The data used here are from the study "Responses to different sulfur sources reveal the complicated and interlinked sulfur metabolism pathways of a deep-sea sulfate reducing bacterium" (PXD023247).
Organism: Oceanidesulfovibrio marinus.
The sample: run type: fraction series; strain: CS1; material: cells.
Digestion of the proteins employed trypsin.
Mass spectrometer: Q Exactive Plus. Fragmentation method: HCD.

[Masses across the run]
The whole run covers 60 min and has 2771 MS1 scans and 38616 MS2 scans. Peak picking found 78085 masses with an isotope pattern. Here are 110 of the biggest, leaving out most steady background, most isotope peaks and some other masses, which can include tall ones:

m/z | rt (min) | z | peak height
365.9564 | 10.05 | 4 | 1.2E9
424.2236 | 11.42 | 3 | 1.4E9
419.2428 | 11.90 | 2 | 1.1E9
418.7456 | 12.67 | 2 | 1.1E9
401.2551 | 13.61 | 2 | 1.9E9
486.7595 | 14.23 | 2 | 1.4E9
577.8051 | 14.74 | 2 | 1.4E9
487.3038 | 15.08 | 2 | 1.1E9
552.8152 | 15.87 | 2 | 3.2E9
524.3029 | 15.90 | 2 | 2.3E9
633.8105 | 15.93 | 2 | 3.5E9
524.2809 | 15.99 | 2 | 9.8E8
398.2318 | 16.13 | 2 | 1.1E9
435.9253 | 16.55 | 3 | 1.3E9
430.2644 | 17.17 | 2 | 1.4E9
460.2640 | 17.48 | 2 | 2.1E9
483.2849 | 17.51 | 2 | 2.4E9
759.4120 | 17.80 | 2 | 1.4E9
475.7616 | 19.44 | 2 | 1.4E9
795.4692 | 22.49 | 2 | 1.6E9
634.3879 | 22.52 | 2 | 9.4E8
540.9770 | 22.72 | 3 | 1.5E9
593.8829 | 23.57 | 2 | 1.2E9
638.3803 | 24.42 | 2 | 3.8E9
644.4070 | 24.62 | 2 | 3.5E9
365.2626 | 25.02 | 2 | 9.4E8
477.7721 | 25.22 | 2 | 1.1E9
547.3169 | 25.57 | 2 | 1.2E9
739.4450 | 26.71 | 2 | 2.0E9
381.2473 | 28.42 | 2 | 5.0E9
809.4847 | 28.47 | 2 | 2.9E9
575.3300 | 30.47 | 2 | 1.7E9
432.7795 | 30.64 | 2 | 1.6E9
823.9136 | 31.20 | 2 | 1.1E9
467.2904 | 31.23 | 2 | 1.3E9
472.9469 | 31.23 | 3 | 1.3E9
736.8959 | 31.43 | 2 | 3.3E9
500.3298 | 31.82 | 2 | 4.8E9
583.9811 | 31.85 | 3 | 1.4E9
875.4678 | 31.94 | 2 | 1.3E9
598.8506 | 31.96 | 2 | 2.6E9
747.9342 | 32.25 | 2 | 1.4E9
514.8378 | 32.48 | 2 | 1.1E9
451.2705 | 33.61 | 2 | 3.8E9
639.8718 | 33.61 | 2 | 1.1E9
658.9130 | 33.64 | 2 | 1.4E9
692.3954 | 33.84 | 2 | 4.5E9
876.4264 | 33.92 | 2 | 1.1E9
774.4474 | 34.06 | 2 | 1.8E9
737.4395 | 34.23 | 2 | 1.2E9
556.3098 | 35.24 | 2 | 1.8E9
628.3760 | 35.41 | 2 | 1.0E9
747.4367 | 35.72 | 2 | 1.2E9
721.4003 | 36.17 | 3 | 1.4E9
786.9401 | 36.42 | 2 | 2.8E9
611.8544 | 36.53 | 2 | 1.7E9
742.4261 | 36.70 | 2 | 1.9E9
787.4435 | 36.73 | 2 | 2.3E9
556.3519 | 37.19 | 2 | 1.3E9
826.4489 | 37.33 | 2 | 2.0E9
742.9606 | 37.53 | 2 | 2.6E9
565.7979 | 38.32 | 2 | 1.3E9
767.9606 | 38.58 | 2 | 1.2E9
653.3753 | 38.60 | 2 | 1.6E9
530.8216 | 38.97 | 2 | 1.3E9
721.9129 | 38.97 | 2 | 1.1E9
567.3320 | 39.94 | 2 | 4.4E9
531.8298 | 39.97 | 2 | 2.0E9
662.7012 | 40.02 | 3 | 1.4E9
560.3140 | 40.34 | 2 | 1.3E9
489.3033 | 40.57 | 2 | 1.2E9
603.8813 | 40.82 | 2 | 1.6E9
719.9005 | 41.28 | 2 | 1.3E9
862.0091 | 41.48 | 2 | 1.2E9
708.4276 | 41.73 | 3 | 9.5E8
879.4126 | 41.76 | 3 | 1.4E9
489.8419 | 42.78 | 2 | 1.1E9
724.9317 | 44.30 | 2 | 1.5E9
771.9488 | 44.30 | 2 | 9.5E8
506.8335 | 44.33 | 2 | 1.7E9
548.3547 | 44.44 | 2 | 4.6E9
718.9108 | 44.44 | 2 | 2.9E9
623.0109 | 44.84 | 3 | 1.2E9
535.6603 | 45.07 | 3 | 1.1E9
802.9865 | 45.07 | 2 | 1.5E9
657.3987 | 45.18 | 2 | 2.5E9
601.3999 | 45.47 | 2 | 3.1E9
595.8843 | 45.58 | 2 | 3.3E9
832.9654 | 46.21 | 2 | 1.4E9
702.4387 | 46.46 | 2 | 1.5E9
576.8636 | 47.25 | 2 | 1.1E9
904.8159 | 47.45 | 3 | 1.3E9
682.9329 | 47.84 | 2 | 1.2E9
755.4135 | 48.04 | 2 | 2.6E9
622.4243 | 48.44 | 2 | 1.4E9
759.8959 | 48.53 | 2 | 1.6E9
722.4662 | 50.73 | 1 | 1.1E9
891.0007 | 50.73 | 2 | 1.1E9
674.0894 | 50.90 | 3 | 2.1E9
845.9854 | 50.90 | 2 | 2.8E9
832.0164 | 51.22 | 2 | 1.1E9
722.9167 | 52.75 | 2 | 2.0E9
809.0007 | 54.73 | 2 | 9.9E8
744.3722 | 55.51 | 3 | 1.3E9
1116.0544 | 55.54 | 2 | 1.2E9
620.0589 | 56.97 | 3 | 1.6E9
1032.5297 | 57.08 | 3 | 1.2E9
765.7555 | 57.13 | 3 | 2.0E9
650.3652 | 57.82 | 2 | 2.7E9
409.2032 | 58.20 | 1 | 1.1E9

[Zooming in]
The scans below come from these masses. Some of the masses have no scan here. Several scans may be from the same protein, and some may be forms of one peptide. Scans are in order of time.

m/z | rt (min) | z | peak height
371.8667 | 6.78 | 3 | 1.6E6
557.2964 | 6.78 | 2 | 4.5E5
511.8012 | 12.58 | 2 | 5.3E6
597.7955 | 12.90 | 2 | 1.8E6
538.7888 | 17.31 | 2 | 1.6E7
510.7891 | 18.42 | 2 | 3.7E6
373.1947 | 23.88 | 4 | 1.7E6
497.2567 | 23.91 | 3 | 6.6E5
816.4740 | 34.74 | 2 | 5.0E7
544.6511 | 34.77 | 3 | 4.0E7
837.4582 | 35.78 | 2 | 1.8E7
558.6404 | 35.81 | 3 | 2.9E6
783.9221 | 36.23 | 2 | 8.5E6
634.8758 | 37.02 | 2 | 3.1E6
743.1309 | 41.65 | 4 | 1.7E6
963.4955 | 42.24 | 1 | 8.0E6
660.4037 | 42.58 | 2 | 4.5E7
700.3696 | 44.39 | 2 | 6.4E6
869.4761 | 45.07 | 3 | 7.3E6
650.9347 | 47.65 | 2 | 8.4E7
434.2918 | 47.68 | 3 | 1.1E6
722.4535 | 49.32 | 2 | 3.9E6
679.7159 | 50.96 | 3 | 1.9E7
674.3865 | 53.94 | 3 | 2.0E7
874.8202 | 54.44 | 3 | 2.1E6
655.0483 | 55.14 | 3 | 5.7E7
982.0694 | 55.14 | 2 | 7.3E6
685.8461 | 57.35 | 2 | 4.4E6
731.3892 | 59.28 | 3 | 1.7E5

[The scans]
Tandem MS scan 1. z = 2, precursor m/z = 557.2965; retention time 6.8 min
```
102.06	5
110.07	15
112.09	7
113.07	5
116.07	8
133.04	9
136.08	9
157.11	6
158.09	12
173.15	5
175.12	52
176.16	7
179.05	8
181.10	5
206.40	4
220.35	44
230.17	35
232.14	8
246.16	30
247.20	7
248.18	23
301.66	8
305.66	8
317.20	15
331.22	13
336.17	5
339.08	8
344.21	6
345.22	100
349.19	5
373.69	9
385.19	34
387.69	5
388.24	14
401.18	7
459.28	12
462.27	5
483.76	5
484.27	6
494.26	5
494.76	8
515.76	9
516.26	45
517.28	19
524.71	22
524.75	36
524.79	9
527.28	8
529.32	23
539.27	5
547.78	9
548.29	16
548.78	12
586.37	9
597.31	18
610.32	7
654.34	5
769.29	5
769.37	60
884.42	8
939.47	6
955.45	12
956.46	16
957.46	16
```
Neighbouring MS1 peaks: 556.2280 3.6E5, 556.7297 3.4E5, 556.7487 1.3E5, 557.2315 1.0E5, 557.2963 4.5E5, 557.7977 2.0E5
Assignment: (tmt)-SAEHDLGR (0.99)
Protein: (4Fe-4S)-binding protein (DQK91_17285, A0A6P1ZDW0)
Annotation: 102.06 (imm(E)), 110.07 (imm(H)), 112.09 (imm(R-NH3)), 157.11 (y1-H2O), 158.09 (y1-NH3), 175.12 (y1), 230.17 (intact tag), 232.14 (y2), 317.20 (b1), 345.22 (y3), 385.19 (b5(2+)), 388.24 (b2), 517.28 (b3), 548.29 (p-H2O(2+)), 548.78 (p-NH3(2+)), 597.31 (y5), 654.34 (b4), 769.37 (b5), 939.47 (b7)

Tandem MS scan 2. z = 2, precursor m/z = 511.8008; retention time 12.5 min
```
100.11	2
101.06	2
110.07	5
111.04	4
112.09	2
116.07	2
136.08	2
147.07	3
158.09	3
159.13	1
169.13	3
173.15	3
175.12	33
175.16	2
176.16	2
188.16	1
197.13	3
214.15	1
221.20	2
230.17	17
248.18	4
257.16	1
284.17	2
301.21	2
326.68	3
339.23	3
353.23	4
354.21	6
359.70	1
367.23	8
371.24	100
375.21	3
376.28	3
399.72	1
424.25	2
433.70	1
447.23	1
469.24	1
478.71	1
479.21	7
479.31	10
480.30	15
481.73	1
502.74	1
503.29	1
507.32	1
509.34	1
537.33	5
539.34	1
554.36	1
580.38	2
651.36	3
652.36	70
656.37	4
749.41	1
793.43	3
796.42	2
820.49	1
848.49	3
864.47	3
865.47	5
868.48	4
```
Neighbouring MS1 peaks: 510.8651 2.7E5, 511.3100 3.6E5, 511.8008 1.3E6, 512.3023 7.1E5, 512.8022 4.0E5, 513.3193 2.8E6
Assignment: (tmt)-HGLDPVR (0.98)
Protein: Nicotinate-nucleotide--dimethylbenzimidazole phosphoribosyltransferase (cobT, A0A6P1ZD86)
Annotation: 110.07 (imm(H)), 112.09 (imm(R-NH3)), 158.09 (y1-NH3), 169.13 (int PV-CO), 175.12 (y1), 197.13 (int PV), 230.17 (intact tag), 257.16 (y2-NH3), 326.68 (b4(2+)), 339.23 (a1), 353.23 (y3-H2O), 354.21 (y3-NH3), 367.23 (b1), 371.24 (y3), 375.21 (b5(2+)), 424.25 (b2), 469.24 (y4-NH3), 503.29 (p-NH3(2+)), 509.34 (a3), 537.33 (b3), 652.36 (b4), 656.37 (y6), 749.41 (b5), 820.49 (a6), 848.49 (b6)

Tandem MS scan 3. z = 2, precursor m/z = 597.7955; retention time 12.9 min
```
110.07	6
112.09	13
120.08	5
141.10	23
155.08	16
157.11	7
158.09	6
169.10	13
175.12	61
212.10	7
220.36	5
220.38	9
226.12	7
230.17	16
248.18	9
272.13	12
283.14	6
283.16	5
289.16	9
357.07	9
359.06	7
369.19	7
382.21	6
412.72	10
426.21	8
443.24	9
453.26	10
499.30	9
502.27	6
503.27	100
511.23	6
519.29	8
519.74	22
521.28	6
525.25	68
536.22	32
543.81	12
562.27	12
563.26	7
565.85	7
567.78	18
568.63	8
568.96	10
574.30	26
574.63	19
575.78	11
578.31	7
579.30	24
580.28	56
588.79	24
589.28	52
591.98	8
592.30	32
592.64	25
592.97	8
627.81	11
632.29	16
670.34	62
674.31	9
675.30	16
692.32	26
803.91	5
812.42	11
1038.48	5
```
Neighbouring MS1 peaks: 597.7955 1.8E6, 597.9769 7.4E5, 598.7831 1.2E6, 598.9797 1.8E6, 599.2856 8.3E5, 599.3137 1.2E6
Assignment: no reliable match

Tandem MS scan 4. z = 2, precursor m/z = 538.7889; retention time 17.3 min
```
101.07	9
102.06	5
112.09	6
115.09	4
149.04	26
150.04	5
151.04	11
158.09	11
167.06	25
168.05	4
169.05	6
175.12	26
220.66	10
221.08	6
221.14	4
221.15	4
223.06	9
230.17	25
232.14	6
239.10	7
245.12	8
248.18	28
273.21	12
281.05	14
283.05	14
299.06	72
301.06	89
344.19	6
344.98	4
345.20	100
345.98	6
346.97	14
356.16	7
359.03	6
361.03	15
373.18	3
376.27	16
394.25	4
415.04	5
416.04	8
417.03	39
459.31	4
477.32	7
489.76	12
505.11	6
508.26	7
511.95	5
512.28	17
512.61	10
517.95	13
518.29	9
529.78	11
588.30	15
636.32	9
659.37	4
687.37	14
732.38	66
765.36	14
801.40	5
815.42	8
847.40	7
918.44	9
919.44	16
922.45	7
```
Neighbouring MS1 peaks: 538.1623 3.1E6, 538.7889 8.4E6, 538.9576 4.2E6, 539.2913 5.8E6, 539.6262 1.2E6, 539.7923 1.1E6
Assignment: (tmt)-N(deam)GWVQSR (0.98)
Protein: GAF domain-containing protein (DQK91_03645, A0A6P1ZNC3)
Annotation: 101.07 (imm(Q)), 112.09 (imm(R-NH3)), 158.09 (y1-NH3), 175.12 (y1), 230.17 (intact tag), 245.12 (y2-NH3), 345.20 (b1), 373.18 (y3-NH3), 529.78 (p-H2O(2+)), 588.30 (b3), 659.37 (a4), 687.37 (b4), 732.38 (y6), 815.42 (b5)

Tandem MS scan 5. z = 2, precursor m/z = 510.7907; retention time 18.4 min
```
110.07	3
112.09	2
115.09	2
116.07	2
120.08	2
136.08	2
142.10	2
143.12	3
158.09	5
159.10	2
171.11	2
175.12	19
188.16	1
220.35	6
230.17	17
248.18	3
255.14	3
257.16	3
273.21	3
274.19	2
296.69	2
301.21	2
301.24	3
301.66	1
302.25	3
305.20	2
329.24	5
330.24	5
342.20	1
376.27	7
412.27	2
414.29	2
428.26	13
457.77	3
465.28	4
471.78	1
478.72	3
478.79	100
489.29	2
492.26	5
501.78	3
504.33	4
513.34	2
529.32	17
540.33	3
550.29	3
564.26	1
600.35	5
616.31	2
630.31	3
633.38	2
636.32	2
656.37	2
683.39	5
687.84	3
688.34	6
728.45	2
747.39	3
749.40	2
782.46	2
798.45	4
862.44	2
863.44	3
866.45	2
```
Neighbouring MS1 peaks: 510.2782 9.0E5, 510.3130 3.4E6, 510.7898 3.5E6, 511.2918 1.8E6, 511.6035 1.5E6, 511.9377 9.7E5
Assignment: (tmt)-ALDAM(ox)VR (0.99)
Protein: GAF domain-containing protein (DQK91_03645, A0A6P1ZNC3)
Annotation: 112.09 (imm(R-NH3)), 158.09 (y1-NH3), 175.12 (y1), 230.17 (intact tag), 257.16 (y2-NH3), 273.21 (a1), 274.19 (y2), 301.21 (b1), 414.29 (b2), 428.26 (y4-CH4SO), 478.79 (p-CH4SO(2+)), 492.26 (y4), 501.78 (p-H2O(2+)), 529.32 (b3), 600.35 (b4), 656.37 (y6-CH4SO), 683.39 (b5-CH4SO), 747.39 (b5), 782.46 (b6-CH4SO)

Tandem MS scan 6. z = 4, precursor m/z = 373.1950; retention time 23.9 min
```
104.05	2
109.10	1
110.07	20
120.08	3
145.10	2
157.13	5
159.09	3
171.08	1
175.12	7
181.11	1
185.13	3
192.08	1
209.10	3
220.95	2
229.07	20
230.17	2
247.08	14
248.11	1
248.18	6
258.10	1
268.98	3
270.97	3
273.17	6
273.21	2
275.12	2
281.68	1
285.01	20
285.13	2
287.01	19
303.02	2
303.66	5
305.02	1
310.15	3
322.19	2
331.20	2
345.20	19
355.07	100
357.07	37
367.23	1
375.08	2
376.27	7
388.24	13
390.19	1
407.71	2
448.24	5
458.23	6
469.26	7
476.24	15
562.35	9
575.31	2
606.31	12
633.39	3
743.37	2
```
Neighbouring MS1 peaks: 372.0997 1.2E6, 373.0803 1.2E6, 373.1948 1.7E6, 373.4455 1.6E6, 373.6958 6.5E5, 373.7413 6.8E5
Assignment: (tmt)-DMVTAHHFFR (0.99)
Protein: PD-(D/E)XK nuclease family protein (E8L03_05775, A0ABX6NFE1)
Annotation: 104.05 (imm(M)), 110.07 (imm(H)), 120.08 (imm(F)), 175.12 (y1), 230.17 (intact tag), 303.66 (y4(2+)), 310.15 (int TAH), 322.19 (y2), 345.20 (b1), 407.71 (y6(2+)), 448.24 (a2), 458.23 (y7(2+)), 469.26 (y3), 476.24 (b2), 575.31 (b3), 606.31 (y4), 743.37 (y5)

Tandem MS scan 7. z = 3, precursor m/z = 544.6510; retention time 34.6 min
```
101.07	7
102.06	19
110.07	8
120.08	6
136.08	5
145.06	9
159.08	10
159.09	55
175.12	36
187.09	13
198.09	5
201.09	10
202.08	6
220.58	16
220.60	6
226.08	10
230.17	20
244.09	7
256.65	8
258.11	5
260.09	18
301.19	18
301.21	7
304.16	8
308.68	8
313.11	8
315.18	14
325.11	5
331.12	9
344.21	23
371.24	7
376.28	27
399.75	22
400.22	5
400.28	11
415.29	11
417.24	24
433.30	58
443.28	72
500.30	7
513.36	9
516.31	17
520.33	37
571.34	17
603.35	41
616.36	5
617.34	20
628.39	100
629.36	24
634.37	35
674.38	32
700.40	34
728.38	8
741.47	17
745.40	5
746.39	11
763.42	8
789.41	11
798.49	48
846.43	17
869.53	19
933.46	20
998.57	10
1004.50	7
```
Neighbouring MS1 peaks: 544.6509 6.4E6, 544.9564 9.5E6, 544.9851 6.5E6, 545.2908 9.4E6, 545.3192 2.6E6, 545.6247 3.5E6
Assignment: (tmt)-AVLDIGAENSGK(tmt) (0.99)
Protein: (4Fe-4S)-binding protein (DQK91_17285, A0A6P1ZDW0)
Annotation: 102.06 (imm(E)), 230.17 (intact tag), 258.11 (int GAE), 301.21 (b1), 308.68 (y4-H2O(2+)), 313.11 (int ENS-H2O), 331.12 (int ENS), 376.28 (y1), 400.28 (b2), 415.29 (y2-H2O), 433.30 (y2), 513.36 (b3), 520.33 (y3), 616.36 (y4-H2O), 617.34 (y4-NH3), 628.39 (b4), 634.37 (y4), 741.47 (b5), 745.40 (y5-H2O), 746.39 (y5-NH3), 763.42 (y5), 798.49 (b6), 869.53 (b7), 998.57 (b8)

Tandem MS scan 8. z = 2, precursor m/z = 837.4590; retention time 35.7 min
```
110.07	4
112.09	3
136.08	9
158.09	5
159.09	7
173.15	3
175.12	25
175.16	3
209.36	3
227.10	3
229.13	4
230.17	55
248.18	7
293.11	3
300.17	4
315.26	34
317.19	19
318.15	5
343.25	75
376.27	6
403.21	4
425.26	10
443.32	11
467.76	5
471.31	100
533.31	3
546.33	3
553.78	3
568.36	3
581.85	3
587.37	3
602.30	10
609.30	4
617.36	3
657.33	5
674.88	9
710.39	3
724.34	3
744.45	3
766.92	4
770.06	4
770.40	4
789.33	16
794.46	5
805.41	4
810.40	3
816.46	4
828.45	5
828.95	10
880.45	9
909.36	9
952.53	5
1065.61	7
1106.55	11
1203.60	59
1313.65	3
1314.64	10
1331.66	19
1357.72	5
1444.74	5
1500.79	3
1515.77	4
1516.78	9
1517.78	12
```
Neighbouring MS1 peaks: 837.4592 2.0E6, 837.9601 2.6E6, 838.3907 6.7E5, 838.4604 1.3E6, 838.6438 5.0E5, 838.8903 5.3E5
Assignment: (tmt)-IQPPESALYEAAR (0.99)
Protein: Nicotinate-nucleotide--dimethylbenzimidazole phosphoribosyltransferase (cobT, A0A6P1ZD86)
Annotation: 112.09 (imm(R-NH3)), 136.08 (imm(Y)), 158.09 (y1-NH3), 175.12 (y1), 227.10 (int PE), 229.13 (y2-NH3), 230.17 (intact tag), 293.11 (int YE), 300.17 (y3-NH3), 315.26 (a1), 317.19 (y3), 343.25 (b1), 443.32 (a2), 471.31 (b2), 553.78 (y10(2+)), 568.36 (b3), 602.30 (y11(2+)), 609.30 (y5), 657.33 (y12-H2O(2+)), 794.46 (b5), 828.45 (p-H2O(2+)), 828.95 (p-NH3(2+)), 880.45 (y8), 952.53 (b7), 1065.61 (b8), 1106.55 (y10), 1203.60 (y11), 1313.65 (y12-H2O), 1314.64 (y12-NH3), 1331.66 (y12), 1357.72 (b10)

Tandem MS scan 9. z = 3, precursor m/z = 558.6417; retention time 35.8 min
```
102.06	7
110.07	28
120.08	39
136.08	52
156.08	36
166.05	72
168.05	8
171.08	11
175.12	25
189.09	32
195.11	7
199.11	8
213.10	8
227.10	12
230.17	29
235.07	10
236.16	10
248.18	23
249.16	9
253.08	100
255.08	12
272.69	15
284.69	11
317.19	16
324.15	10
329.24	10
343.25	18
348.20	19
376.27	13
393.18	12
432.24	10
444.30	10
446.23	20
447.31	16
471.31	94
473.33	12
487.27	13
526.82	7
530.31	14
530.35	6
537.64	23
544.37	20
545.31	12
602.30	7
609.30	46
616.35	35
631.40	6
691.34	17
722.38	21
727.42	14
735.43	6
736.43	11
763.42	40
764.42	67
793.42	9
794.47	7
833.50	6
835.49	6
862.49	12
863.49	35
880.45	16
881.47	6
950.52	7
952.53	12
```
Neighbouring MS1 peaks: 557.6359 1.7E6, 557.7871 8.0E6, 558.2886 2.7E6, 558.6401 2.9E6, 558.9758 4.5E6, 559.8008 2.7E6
The same neutral mass as scan 8, in a different charge state and at about the same time. Shared peaks include scan 8's b2, b5, b7, y1, y3, y5, y8 and y11(2+).
Assignment: (tmt)-IQPPESALYEAAR (0.99)
Protein: Nicotinate-nucleotide--dimethylbenzimidazole phosphoribosyltransferase (cobT, A0A6P1ZD86)
Annotation: 102.06 (imm(E)), 136.08 (imm(Y)), 175.12 (y1), 230.17 (intact tag), 317.19 (y3), 324.15 (int PPE), 343.25 (b1), 446.23 (y4), 471.31 (b2), 602.30 (y11(2+)), 609.30 (y5), 722.38 (y6), 793.42 (y7), 794.47 (b5), 863.49 (b6-H2O), 880.45 (y8), 952.53 (b7)

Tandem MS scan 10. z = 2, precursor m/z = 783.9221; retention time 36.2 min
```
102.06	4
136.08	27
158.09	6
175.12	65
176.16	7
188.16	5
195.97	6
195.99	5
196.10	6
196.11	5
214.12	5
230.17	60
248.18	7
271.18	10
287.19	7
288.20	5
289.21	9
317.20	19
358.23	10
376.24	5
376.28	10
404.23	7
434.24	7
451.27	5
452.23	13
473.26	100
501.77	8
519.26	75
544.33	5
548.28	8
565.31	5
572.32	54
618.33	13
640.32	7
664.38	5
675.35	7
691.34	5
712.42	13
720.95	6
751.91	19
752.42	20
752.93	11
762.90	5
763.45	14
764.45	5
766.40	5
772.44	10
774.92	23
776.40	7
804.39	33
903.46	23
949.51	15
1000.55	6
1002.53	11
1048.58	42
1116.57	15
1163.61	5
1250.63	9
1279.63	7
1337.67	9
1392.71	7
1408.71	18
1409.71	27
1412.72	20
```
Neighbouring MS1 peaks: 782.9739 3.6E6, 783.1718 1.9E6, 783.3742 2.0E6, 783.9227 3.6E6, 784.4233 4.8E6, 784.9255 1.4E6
Assignment: (tmt)-SSDVGEVVNYIR (0.99)
Protein: Fic family protein (E8L03_15970, A0ABX6NI70)
Annotation: 102.06 (imm(E)), 136.08 (imm(Y)), 158.09 (y1-NH3), 175.12 (y1), 214.12 (int VN), 230.17 (intact tag), 271.18 (y2-NH3), 288.20 (y2), 289.21 (a1), 317.20 (b1), 376.24 (a2), 404.23 (b2), 434.24 (y3-NH3), 451.27 (y3), 519.26 (b3), 548.28 (y4-NH3), 565.31 (y4), 618.33 (b4), 664.38 (y5), 675.35 (b5), 763.45 (y6), 774.92 (p-H2O(2+)), 776.40 (a6), 804.39 (b6), 903.46 (b7), 949.51 (y8), 1002.53 (b8), 1048.58 (y9), 1116.57 (b9), 1163.61 (y10), 1250.63 (y11), 1279.63 (b10)

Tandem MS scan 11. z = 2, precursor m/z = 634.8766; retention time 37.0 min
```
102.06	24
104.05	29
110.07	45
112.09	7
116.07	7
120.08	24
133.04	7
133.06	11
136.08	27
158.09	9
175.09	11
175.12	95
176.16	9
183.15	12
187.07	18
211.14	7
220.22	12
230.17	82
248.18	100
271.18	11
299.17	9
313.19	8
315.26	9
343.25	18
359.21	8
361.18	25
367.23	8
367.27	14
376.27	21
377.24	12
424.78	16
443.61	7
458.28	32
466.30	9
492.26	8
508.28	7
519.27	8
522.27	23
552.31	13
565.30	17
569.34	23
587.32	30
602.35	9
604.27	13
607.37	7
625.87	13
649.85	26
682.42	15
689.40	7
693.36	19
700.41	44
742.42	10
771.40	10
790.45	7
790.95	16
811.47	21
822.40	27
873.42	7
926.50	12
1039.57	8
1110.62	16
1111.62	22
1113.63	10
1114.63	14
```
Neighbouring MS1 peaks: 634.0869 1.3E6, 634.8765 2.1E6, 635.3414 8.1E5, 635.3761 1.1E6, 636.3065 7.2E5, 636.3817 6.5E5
Assignment: (tmt)-LDELPPSIR (0.99)
Protein: Fic family protein (E8L03_15970, A0ABX6NI70)
Annotation: 102.06 (imm(E)), 112.09 (imm(R-NH3)), 158.09 (y1-NH3), 175.12 (y1), 230.17 (intact tag), 271.18 (y2-NH3), 315.26 (a1), 343.25 (b1), 458.28 (b2), 552.31 (y5-NH3), 569.34 (y5), 587.32 (b3), 625.87 (p-H2O(2+)), 682.42 (y6), 700.41 (b4), 811.47 (y7), 926.50 (y8)

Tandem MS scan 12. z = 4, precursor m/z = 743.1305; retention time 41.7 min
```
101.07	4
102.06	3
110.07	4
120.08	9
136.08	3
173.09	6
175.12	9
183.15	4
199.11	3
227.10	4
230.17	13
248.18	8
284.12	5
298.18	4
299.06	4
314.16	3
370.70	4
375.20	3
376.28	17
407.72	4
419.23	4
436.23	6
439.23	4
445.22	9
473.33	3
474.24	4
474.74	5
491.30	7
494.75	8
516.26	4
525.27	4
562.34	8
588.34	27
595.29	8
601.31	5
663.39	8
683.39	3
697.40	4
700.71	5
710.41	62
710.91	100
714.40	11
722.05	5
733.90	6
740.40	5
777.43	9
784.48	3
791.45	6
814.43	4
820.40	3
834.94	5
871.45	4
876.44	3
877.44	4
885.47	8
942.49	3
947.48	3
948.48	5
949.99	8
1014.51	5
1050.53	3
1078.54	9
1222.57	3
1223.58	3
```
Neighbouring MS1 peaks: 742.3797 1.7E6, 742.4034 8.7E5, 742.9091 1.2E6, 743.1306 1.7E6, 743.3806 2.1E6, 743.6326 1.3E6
Assignment: (tmt)-MLNPEGAEETDSTAGLRPLFHAVER (0.90)
Protein: PD-(D/E)XK nuclease family protein (E8L03_05775, A0ABX6NFE1)
Annotation: 102.06 (imm(E)), 110.07 (imm(H)), 120.08 (imm(F)), 175.12 (y1), 230.17 (intact tag), 284.12 (int PEG), 588.34 (b3), 683.39 (y12(2+)), 777.43 (y14(2+)), 814.43 (b5), 834.94 (y15(2+)), 871.45 (b6), 885.47 (y16(2+)), 942.49 (b7), 949.99 (y17(2+)), 1014.51 (y18(2+)), 1078.54 (y20(2+))

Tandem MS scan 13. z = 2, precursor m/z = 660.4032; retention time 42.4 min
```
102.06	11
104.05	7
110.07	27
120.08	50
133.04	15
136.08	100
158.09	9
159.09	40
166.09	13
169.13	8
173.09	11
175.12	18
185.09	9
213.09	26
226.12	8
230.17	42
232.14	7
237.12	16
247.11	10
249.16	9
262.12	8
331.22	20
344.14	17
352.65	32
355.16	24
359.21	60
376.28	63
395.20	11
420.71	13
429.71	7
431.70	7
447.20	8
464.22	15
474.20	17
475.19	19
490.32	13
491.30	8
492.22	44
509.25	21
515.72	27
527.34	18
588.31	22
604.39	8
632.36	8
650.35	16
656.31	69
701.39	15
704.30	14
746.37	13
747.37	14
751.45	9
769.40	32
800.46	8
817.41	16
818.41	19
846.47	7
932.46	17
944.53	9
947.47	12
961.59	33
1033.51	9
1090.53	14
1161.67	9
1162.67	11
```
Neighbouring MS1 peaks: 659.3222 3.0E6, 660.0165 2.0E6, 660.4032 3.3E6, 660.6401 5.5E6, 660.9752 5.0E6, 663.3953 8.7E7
Assignment: (tmt)-EPLFLDK(tmt) (0.98)
Protein: GAF domain-containing protein (DQK91_03645, A0A6P1ZNC3)
Annotation: 102.06 (imm(E)), 120.08 (imm(F)), 230.17 (intact tag), 331.22 (a1), 359.21 (b1), 376.28 (y1), 491.30 (y2), 604.39 (y3), 751.45 (y4), 944.53 (b6), 961.59 (y6)
Likely also present: (tmt)-NNTETSAVMVIGEIGGR (3+, m/z 659.68): 175.12 (y1), 232.14 (y2), 588.31 (y6), 701.39 (y7), 800.46 (y8), 947.47 (b7)

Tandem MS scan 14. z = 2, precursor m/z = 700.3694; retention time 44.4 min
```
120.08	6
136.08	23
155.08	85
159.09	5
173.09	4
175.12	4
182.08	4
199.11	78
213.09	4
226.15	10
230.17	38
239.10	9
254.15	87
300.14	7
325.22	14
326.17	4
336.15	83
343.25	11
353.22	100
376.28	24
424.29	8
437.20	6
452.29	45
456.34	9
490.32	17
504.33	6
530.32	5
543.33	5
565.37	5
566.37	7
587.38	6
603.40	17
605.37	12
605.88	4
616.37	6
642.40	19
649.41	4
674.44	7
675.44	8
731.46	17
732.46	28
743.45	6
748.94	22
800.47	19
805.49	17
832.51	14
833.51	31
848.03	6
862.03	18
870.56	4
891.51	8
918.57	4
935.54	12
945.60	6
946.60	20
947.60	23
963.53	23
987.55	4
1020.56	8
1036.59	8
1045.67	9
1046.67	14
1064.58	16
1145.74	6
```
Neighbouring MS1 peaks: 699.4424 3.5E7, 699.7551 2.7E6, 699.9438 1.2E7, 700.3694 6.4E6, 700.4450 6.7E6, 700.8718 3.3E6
Assignment: (tmt)-LLGETGYTPGY (0.99)
Protein: (4Fe-4S)-binding protein (DQK91_17285, A0A6P1ZDW0)
Annotation: 136.08 (imm(Y)), 182.08 (y1), 230.17 (intact tag), 239.10 (y2), 336.15 (y3), 343.25 (b1), 437.20 (y4), 456.34 (b2), 642.40 (b4), 743.45 (b5), 800.47 (b6), 935.54 (a7), 963.53 (b7), 1036.59 (a8), 1064.58 (b8)

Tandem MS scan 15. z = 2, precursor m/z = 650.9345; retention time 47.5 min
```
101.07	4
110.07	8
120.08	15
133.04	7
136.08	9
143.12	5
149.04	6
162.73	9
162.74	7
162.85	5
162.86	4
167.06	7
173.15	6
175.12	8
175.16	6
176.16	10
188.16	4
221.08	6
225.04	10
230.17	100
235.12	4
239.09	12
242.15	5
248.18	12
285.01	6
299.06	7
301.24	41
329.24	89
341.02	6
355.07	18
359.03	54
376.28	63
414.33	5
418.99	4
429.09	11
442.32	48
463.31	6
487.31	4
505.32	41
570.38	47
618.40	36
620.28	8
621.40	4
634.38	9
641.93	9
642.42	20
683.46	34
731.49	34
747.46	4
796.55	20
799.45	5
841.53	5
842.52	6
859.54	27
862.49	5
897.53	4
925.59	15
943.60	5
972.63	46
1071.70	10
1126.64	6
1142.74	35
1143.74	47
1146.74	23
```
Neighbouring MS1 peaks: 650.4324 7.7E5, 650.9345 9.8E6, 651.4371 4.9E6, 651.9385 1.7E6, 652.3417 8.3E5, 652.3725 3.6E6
Assignment: (tmt)-VLQLIEK(tmt) (0.99)
Protein: GAF domain-containing protein (DQK91_03645, A0A6P1ZNC3)
Annotation: 101.07 (imm(Q)), 230.17 (intact tag), 242.15 (int LQ), 301.24 (a1), 329.24 (b1), 376.28 (y1), 414.33 (a2), 442.32 (b2), 487.31 (y2-H2O), 505.32 (y2), 570.38 (b3), 618.40 (y3), 641.93 (p-H2O(2+)), 642.42 (p-NH3(2+)), 683.46 (b4), 731.49 (y4), 796.55 (b5), 841.53 (y5-H2O), 842.52 (y5-NH3), 859.54 (y5), 925.59 (b6), 972.63 (y6)

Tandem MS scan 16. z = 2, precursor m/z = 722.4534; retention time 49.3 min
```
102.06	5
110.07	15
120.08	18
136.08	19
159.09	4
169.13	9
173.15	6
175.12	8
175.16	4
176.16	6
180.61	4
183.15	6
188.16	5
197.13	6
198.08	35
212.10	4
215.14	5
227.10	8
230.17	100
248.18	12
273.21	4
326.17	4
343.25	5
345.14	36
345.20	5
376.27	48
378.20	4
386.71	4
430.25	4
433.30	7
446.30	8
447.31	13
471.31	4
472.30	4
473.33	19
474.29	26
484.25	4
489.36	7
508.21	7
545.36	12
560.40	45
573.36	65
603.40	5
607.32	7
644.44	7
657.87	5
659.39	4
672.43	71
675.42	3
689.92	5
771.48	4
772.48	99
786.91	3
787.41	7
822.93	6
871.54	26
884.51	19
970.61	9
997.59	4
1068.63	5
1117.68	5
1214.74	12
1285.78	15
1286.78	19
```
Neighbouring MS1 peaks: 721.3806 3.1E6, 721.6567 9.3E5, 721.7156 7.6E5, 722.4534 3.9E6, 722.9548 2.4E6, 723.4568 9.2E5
Assignment: (tmt)-PFVVPDIAK(tmt) (0.99)
Protein: GAF domain-containing protein (DQK91_03645, A0A6P1ZNC3)
Annotation: 120.08 (imm(F)), 169.13 (int VP-CO), 197.13 (int VP), 230.17 (intact tag), 326.17 (int PDI), 376.27 (y1), 446.30 (a2), 447.31 (y2), 474.29 (b2), 545.36 (a3), 560.40 (y3), 573.36 (b3), 644.44 (a4), 672.43 (b4), 675.42 (y4), 772.48 (y5), 871.54 (y6), 884.51 (b6), 970.61 (y7), 997.59 (b7), 1068.63 (b8), 1117.68 (y8)

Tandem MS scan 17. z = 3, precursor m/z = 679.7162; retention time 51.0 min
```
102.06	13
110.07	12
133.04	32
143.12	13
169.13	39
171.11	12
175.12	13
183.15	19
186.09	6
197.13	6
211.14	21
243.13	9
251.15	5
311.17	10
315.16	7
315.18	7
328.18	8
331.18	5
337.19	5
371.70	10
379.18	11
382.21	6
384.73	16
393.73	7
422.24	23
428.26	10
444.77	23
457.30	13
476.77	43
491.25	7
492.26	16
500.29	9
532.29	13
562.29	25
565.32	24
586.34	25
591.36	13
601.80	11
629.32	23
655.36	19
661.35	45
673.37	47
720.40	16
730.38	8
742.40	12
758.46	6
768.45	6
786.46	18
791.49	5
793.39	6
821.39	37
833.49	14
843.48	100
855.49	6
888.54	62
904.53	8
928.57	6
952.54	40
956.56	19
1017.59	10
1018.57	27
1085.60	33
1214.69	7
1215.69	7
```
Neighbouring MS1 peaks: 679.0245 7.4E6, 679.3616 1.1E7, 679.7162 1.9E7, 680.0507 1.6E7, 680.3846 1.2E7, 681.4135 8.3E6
Assignment: (tmt)-GAVESLGLEPLLHLGM(ox)R (0.99)
Protein: Nicotinate-nucleotide--dimethylbenzimidazole phosphoribosyltransferase (cobT, A0A6P1ZD86)
Annotation: 102.06 (imm(E)), 110.07 (imm(H)), 143.12 (int AV-CO), 171.11 (int AV), 175.12 (y1), 183.15 (int PL-CO), 211.14 (int PL), 243.13 (int LE), 251.15 (int LH), 315.16 (y5(2+)), 371.70 (y6(2+)), 379.18 (y3), 428.26 (y4-CH4SO), 444.77 (y8-CH4SO(2+)), 457.30 (b3), 476.77 (y8(2+)), 492.26 (y4), 532.29 (y9-H2O(2+)), 565.32 (y5-CH4SO), 586.34 (b4), 629.32 (y5), 655.36 (b5-H2O), 673.37 (b5), 742.40 (y6), 758.46 (a6), 768.45 (b6-H2O), 786.46 (b6), 791.49 (y7-CH4SO), 843.48 (b7), 855.49 (y7), 888.54 (y8-CH4SO), 928.57 (a8), 952.54 (y8), 956.56 (b8), 1085.60 (b9)
Likely also present: (tmt)-C(cam)TAVC(cam)PVNAIELGVFR (3+, m/z 679.03): 491.25 (b2), 562.29 (b3), 591.36 (y5), 661.35 (b4), 720.40 (y6), 821.39 (b5), 833.49 (y7), 904.53 (y8), 1018.57 (y9), 1214.69 (y11)

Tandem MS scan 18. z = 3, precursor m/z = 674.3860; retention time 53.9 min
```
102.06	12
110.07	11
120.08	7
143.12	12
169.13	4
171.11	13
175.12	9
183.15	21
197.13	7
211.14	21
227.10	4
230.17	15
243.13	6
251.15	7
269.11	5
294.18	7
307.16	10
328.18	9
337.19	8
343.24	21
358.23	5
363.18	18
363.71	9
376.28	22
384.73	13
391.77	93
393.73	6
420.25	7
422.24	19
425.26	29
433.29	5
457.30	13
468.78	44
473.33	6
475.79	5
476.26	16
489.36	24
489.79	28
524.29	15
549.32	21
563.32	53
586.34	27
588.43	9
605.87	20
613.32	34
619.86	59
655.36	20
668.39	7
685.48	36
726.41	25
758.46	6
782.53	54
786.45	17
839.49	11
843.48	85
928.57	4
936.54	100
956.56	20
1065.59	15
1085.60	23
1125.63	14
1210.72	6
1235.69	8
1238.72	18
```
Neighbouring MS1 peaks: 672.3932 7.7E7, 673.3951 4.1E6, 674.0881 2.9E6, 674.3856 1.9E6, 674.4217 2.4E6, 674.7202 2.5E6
Compared with scan 17, the neutral mass is about 15.99 Da lighter. Recurring here: scan 17's b3, b4, b6, b7, b8, b9 and y1. Shifted by that mass, divided by the ion's charge: scan 17's y3 to 363.18, y4 to 476.26, y5 to 613.32, y5(2+) to 307.16, y6 to 726.41.
Assignment: (tmt)-GAVESLGLEPLLHLGMR (0.99)
Protein: Nicotinate-nucleotide--dimethylbenzimidazole phosphoribosyltransferase (cobT, A0A6P1ZD86)
Annotation: 102.06 (imm(E)), 110.07 (imm(H)), 143.12 (int AV-CO), 171.11 (int AV), 175.12 (y1), 183.15 (int PL-CO), 211.14 (int PL), 227.10 (int EP), 230.17 (intact tag), 243.13 (int LE), 251.15 (int LH), 307.16 (y5(2+)), 358.23 (b2), 363.18 (y3), 363.71 (y6(2+)), 420.25 (y7(2+)), 457.30 (b3), 468.78 (y8(2+)), 476.26 (y4), 524.29 (y9-H2O(2+)), 586.34 (b4), 613.32 (y5), 655.36 (b5-H2O), 668.39 (p-H2O(3+)), 726.41 (y6), 758.46 (a6), 786.45 (b6), 839.49 (y7), 843.48 (b7), 928.57 (a8), 936.54 (y8), 956.56 (b8), 1065.59 (y9), 1085.60 (b9), 1235.69 (y11)
Likely also present: (tmt)-K(tmt)FDEFLPPVIK(tmt) (3+, m/z 674.09): 376.28 (y1), 489.36 (y2), 588.43 (y3), 685.48 (y4), 782.53 (y5), 1125.63 (b5), 1238.72 (b6)

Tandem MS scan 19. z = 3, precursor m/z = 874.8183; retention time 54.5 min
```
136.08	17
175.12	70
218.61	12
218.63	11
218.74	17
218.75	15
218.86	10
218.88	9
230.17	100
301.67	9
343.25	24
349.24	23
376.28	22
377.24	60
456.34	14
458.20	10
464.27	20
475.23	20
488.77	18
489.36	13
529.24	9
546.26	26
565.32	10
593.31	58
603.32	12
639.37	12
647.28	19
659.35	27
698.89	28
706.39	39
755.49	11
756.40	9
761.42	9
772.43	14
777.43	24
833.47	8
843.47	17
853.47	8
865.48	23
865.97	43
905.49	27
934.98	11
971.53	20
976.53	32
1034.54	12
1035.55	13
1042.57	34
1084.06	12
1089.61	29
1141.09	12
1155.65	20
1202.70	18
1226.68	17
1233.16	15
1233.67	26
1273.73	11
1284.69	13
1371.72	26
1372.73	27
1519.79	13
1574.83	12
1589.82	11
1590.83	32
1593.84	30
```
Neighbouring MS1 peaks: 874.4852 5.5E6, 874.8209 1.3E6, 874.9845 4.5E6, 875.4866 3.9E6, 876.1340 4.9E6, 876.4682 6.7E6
Assignment: (tmt)-LLGLELGADDYIC(cam)K(tmt)PFSPR (0.90)
Protein: Response regulator (E8L03_08795, A0ABX6NFE6)
Annotation: 136.08 (imm(Y)), 175.12 (y1), 230.17 (intact tag), 343.25 (b1), 456.34 (b2), 603.32 (y5), 698.89 (y9(2+)), 755.49 (b5), 756.40 (y10(2+)), 1084.06 (y17(2+)), 1226.68 (b10)
Likely also present: (tmt)-FSELAQAILAGNER (2+, m/z 874.48): 464.27 (b2), 475.23 (y4), 546.26 (y5), 593.31 (b3), 659.35 (y6), 706.39 (b4), 772.43 (y7), 777.43 (b5), 843.47 (y8), 905.49 (b6), 971.53 (y9), 976.53 (b7), 1042.57 (y10), 1089.61 (b8), 1155.65 (y11), 1202.70 (b9), 1273.73 (b10), 1284.69 (y12), 1371.72 (y13)

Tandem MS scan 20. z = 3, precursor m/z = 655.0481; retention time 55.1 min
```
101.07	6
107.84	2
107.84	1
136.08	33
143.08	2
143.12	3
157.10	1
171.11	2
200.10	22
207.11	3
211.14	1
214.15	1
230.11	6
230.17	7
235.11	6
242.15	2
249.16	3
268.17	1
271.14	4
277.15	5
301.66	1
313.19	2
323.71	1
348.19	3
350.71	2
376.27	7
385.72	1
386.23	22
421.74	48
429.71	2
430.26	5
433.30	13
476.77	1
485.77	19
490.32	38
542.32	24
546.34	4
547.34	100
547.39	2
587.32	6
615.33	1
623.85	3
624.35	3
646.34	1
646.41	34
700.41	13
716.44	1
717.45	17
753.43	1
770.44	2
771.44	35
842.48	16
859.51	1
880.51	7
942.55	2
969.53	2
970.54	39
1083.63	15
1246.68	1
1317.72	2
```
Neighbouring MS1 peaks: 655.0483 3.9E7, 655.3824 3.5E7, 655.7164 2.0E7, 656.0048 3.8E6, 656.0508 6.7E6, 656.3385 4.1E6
Assignment: (tmt)-LEDLAAQLYAVGGGK(tmt) (0.99)
Protein: Nicotinate-nucleotide--dimethylbenzimidazole phosphoribosyltransferase (cobT, A0A6P1ZD86)
Annotation: 101.07 (imm(Q)), 136.08 (imm(Y)), 143.08 (int AA), 143.12 (int AV-CO), 157.10 (int VG), 171.11 (int AV), 200.10 (int AQ), 207.11 (int YA-CO), 214.15 (int QL-CO), 230.17 (intact tag), 235.11 (int YA), 242.15 (int QL), 249.16 (int LY-CO), 271.14 (int AAQ), 277.15 (int LY), 313.19 (int AQL), 323.71 (y5(2+)), 348.19 (int LYA), 376.27 (y1), 433.30 (y2), 490.32 (y3), 547.34 (y4), 587.32 (b3), 623.85 (y11-NH3(2+)), 624.35 (y11-NH3(2+) 13C), 646.41 (y5), 700.41 (b4), 717.45 (y6), 753.43 (b5-H2O), 771.44 (b5), 842.48 (b6), 880.51 (y7), 942.55 (a7), 970.54 (b7), 1083.63 (b8), 1246.68 (b9), 1317.72 (b10)

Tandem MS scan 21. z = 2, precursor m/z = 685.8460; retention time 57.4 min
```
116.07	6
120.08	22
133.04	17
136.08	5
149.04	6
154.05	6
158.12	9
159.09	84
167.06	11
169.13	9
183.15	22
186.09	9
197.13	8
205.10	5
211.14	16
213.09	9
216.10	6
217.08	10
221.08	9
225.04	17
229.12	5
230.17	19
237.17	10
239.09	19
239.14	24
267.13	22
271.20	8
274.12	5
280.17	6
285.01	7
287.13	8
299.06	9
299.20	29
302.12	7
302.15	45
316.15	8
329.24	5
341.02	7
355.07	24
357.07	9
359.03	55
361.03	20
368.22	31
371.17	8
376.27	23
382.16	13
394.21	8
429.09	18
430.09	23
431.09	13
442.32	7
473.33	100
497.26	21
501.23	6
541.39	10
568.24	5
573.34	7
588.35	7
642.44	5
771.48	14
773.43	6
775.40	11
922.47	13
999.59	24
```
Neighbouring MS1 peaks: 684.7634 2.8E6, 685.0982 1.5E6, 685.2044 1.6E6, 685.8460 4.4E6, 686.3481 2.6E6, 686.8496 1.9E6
Assignment: (tmt)-LSSEEFFPW (0.50)
Protein: PD-(D/E)XK nuclease family protein (E8L03_05775, A0ABX6NFE1), if the peptide is right
Annotation: 120.08 (imm(F)), 159.09 (imm(W)), 205.10 (y1), 230.17 (intact tag), 302.15 (y2), 775.40 (b5), 922.47 (b6)

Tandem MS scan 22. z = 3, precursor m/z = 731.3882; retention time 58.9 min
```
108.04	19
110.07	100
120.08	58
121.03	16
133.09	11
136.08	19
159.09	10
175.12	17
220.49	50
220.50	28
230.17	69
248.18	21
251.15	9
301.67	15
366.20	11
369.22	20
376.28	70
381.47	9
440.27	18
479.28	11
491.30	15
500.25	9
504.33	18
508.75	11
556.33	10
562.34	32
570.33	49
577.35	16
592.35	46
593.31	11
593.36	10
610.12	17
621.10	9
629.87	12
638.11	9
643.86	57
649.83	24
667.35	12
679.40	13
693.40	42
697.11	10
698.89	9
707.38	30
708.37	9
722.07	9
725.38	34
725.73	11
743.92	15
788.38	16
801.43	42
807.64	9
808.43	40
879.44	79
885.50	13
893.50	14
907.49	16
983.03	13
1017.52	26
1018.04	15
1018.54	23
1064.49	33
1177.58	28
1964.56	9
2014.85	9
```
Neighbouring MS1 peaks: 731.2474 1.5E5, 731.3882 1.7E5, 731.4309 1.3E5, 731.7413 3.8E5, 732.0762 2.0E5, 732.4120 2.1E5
Assignment: unidentified

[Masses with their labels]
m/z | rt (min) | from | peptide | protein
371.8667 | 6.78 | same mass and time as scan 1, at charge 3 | (tmt)-SAEHDLGR | (4Fe-4S)-binding protein (A0A6P1ZDW0)
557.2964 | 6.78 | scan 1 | (tmt)-SAEHDLGR | (4Fe-4S)-binding protein (A0A6P1ZDW0)
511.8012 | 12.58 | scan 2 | (tmt)-HGLDPVR | cobT
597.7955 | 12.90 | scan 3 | unassigned | -
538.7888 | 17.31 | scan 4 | (tmt)-N(deam)GWVQSR | GAF domain-containing protein (A0A6P1ZNC3)
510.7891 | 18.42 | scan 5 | (tmt)-ALDAM(ox)VR | GAF domain-containing protein (A0A6P1ZNC3)
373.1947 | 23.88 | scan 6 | (tmt)-DMVTAHHFFR | PD-(D/E)XK nuclease family protein (A0ABX6NFE1)
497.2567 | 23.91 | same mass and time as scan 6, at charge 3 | (tmt)-DMVTAHHFFR | PD-(D/E)XK nuclease family protein (A0ABX6NFE1)
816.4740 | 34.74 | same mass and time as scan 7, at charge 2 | (tmt)-AVLDIGAENSGK(tmt) | (4Fe-4S)-binding protein (A0A6P1ZDW0)
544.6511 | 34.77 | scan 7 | (tmt)-AVLDIGAENSGK(tmt) | (4Fe-4S)-binding protein (A0A6P1ZDW0)
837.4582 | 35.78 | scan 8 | (tmt)-IQPPESALYEAAR | cobT
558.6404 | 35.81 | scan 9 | (tmt)-IQPPESALYEAAR | cobT
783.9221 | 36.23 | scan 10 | (tmt)-SSDVGEVVNYIR | Fic family protein (A0ABX6NI70)
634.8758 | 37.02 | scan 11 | (tmt)-LDELPPSIR | Fic family protein (A0ABX6NI70)
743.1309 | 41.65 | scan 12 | (tmt)-MLNPEGAEETDSTAGLRPLFHAVER | PD-(D/E)XK nuclease family protein (A0ABX6NFE1)
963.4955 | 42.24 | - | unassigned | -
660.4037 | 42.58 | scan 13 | (tmt)-EPLFLDK(tmt) | GAF domain-containing protein (A0A6P1ZNC3)
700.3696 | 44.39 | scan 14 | (tmt)-LLGETGYTPGY | (4Fe-4S)-binding protein (A0A6P1ZDW0)
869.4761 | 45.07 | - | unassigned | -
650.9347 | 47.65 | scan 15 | (tmt)-VLQLIEK(tmt) | GAF domain-containing protein (A0A6P1ZNC3)
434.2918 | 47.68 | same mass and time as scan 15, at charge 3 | (tmt)-VLQLIEK(tmt) | GAF domain-containing protein (A0A6P1ZNC3)
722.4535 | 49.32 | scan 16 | (tmt)-PFVVPDIAK(tmt) | GAF domain-containing protein (A0A6P1ZNC3)
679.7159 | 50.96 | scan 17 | (tmt)-GAVESLGLEPLLHLGM(ox)R | cobT
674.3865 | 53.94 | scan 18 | (tmt)-GAVESLGLEPLLHLGMR | cobT
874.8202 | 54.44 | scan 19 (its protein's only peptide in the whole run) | (tmt)-LLGLELGADDYIC(cam)K(tmt)PFSPR | Response regulator (A0ABX6NFE6) (rests on one peptide)
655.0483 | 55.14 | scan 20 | (tmt)-LEDLAAQLYAVGGGK(tmt) | cobT
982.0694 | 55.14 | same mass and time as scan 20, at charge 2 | (tmt)-LEDLAAQLYAVGGGK(tmt) | cobT
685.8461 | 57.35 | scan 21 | (tmt)-LSSEEFFPW (only a guess) | PD-(D/E)XK nuclease family protein (A0ABX6NFE1), if the peptide is right
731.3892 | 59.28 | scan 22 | unassigned | -

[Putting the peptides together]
- Scans 1, 7 and 14: 3 peptides of (4Fe-4S)-binding protein (DQK91_17285, A0A6P1ZDW0). These scans cover residues 136-147, 199-206 and 285-295 of its 304 residues.
- Scans 2, 8, 9, 17, 18 and 20: 4 peptides of Nicotinate-nucleotide--dimethylbenzimidazole phosphoribosyltransferase (cobT, A0A6P1ZD86). These scans cover residues 15-27, 43-57, 201-207 and 310-326 of its 361 residues.
- Scans 4, 5, 13, 15 and 16: 5 peptides of GAF domain-containing protein (DQK91_03645, A0A6P1ZNC3). These scans cover residues 92-107, 208-214, 401-407 and 474-480 of its 511 residues.
- Scans 6 and 12: 2 peptides of PD-(D/E)XK nuclease family protein (E8L03_05775, A0ABX6NFE1). These scans cover residues 387-411 and 609-618 of its 1012 residues. Scan 21 may belong here too.
- Scans 10 and 11: 2 peptides of Fic family protein (E8L03_15970, A0ABX6NI70). These scans cover residues 111-122 and 131-139 of its 389 residues.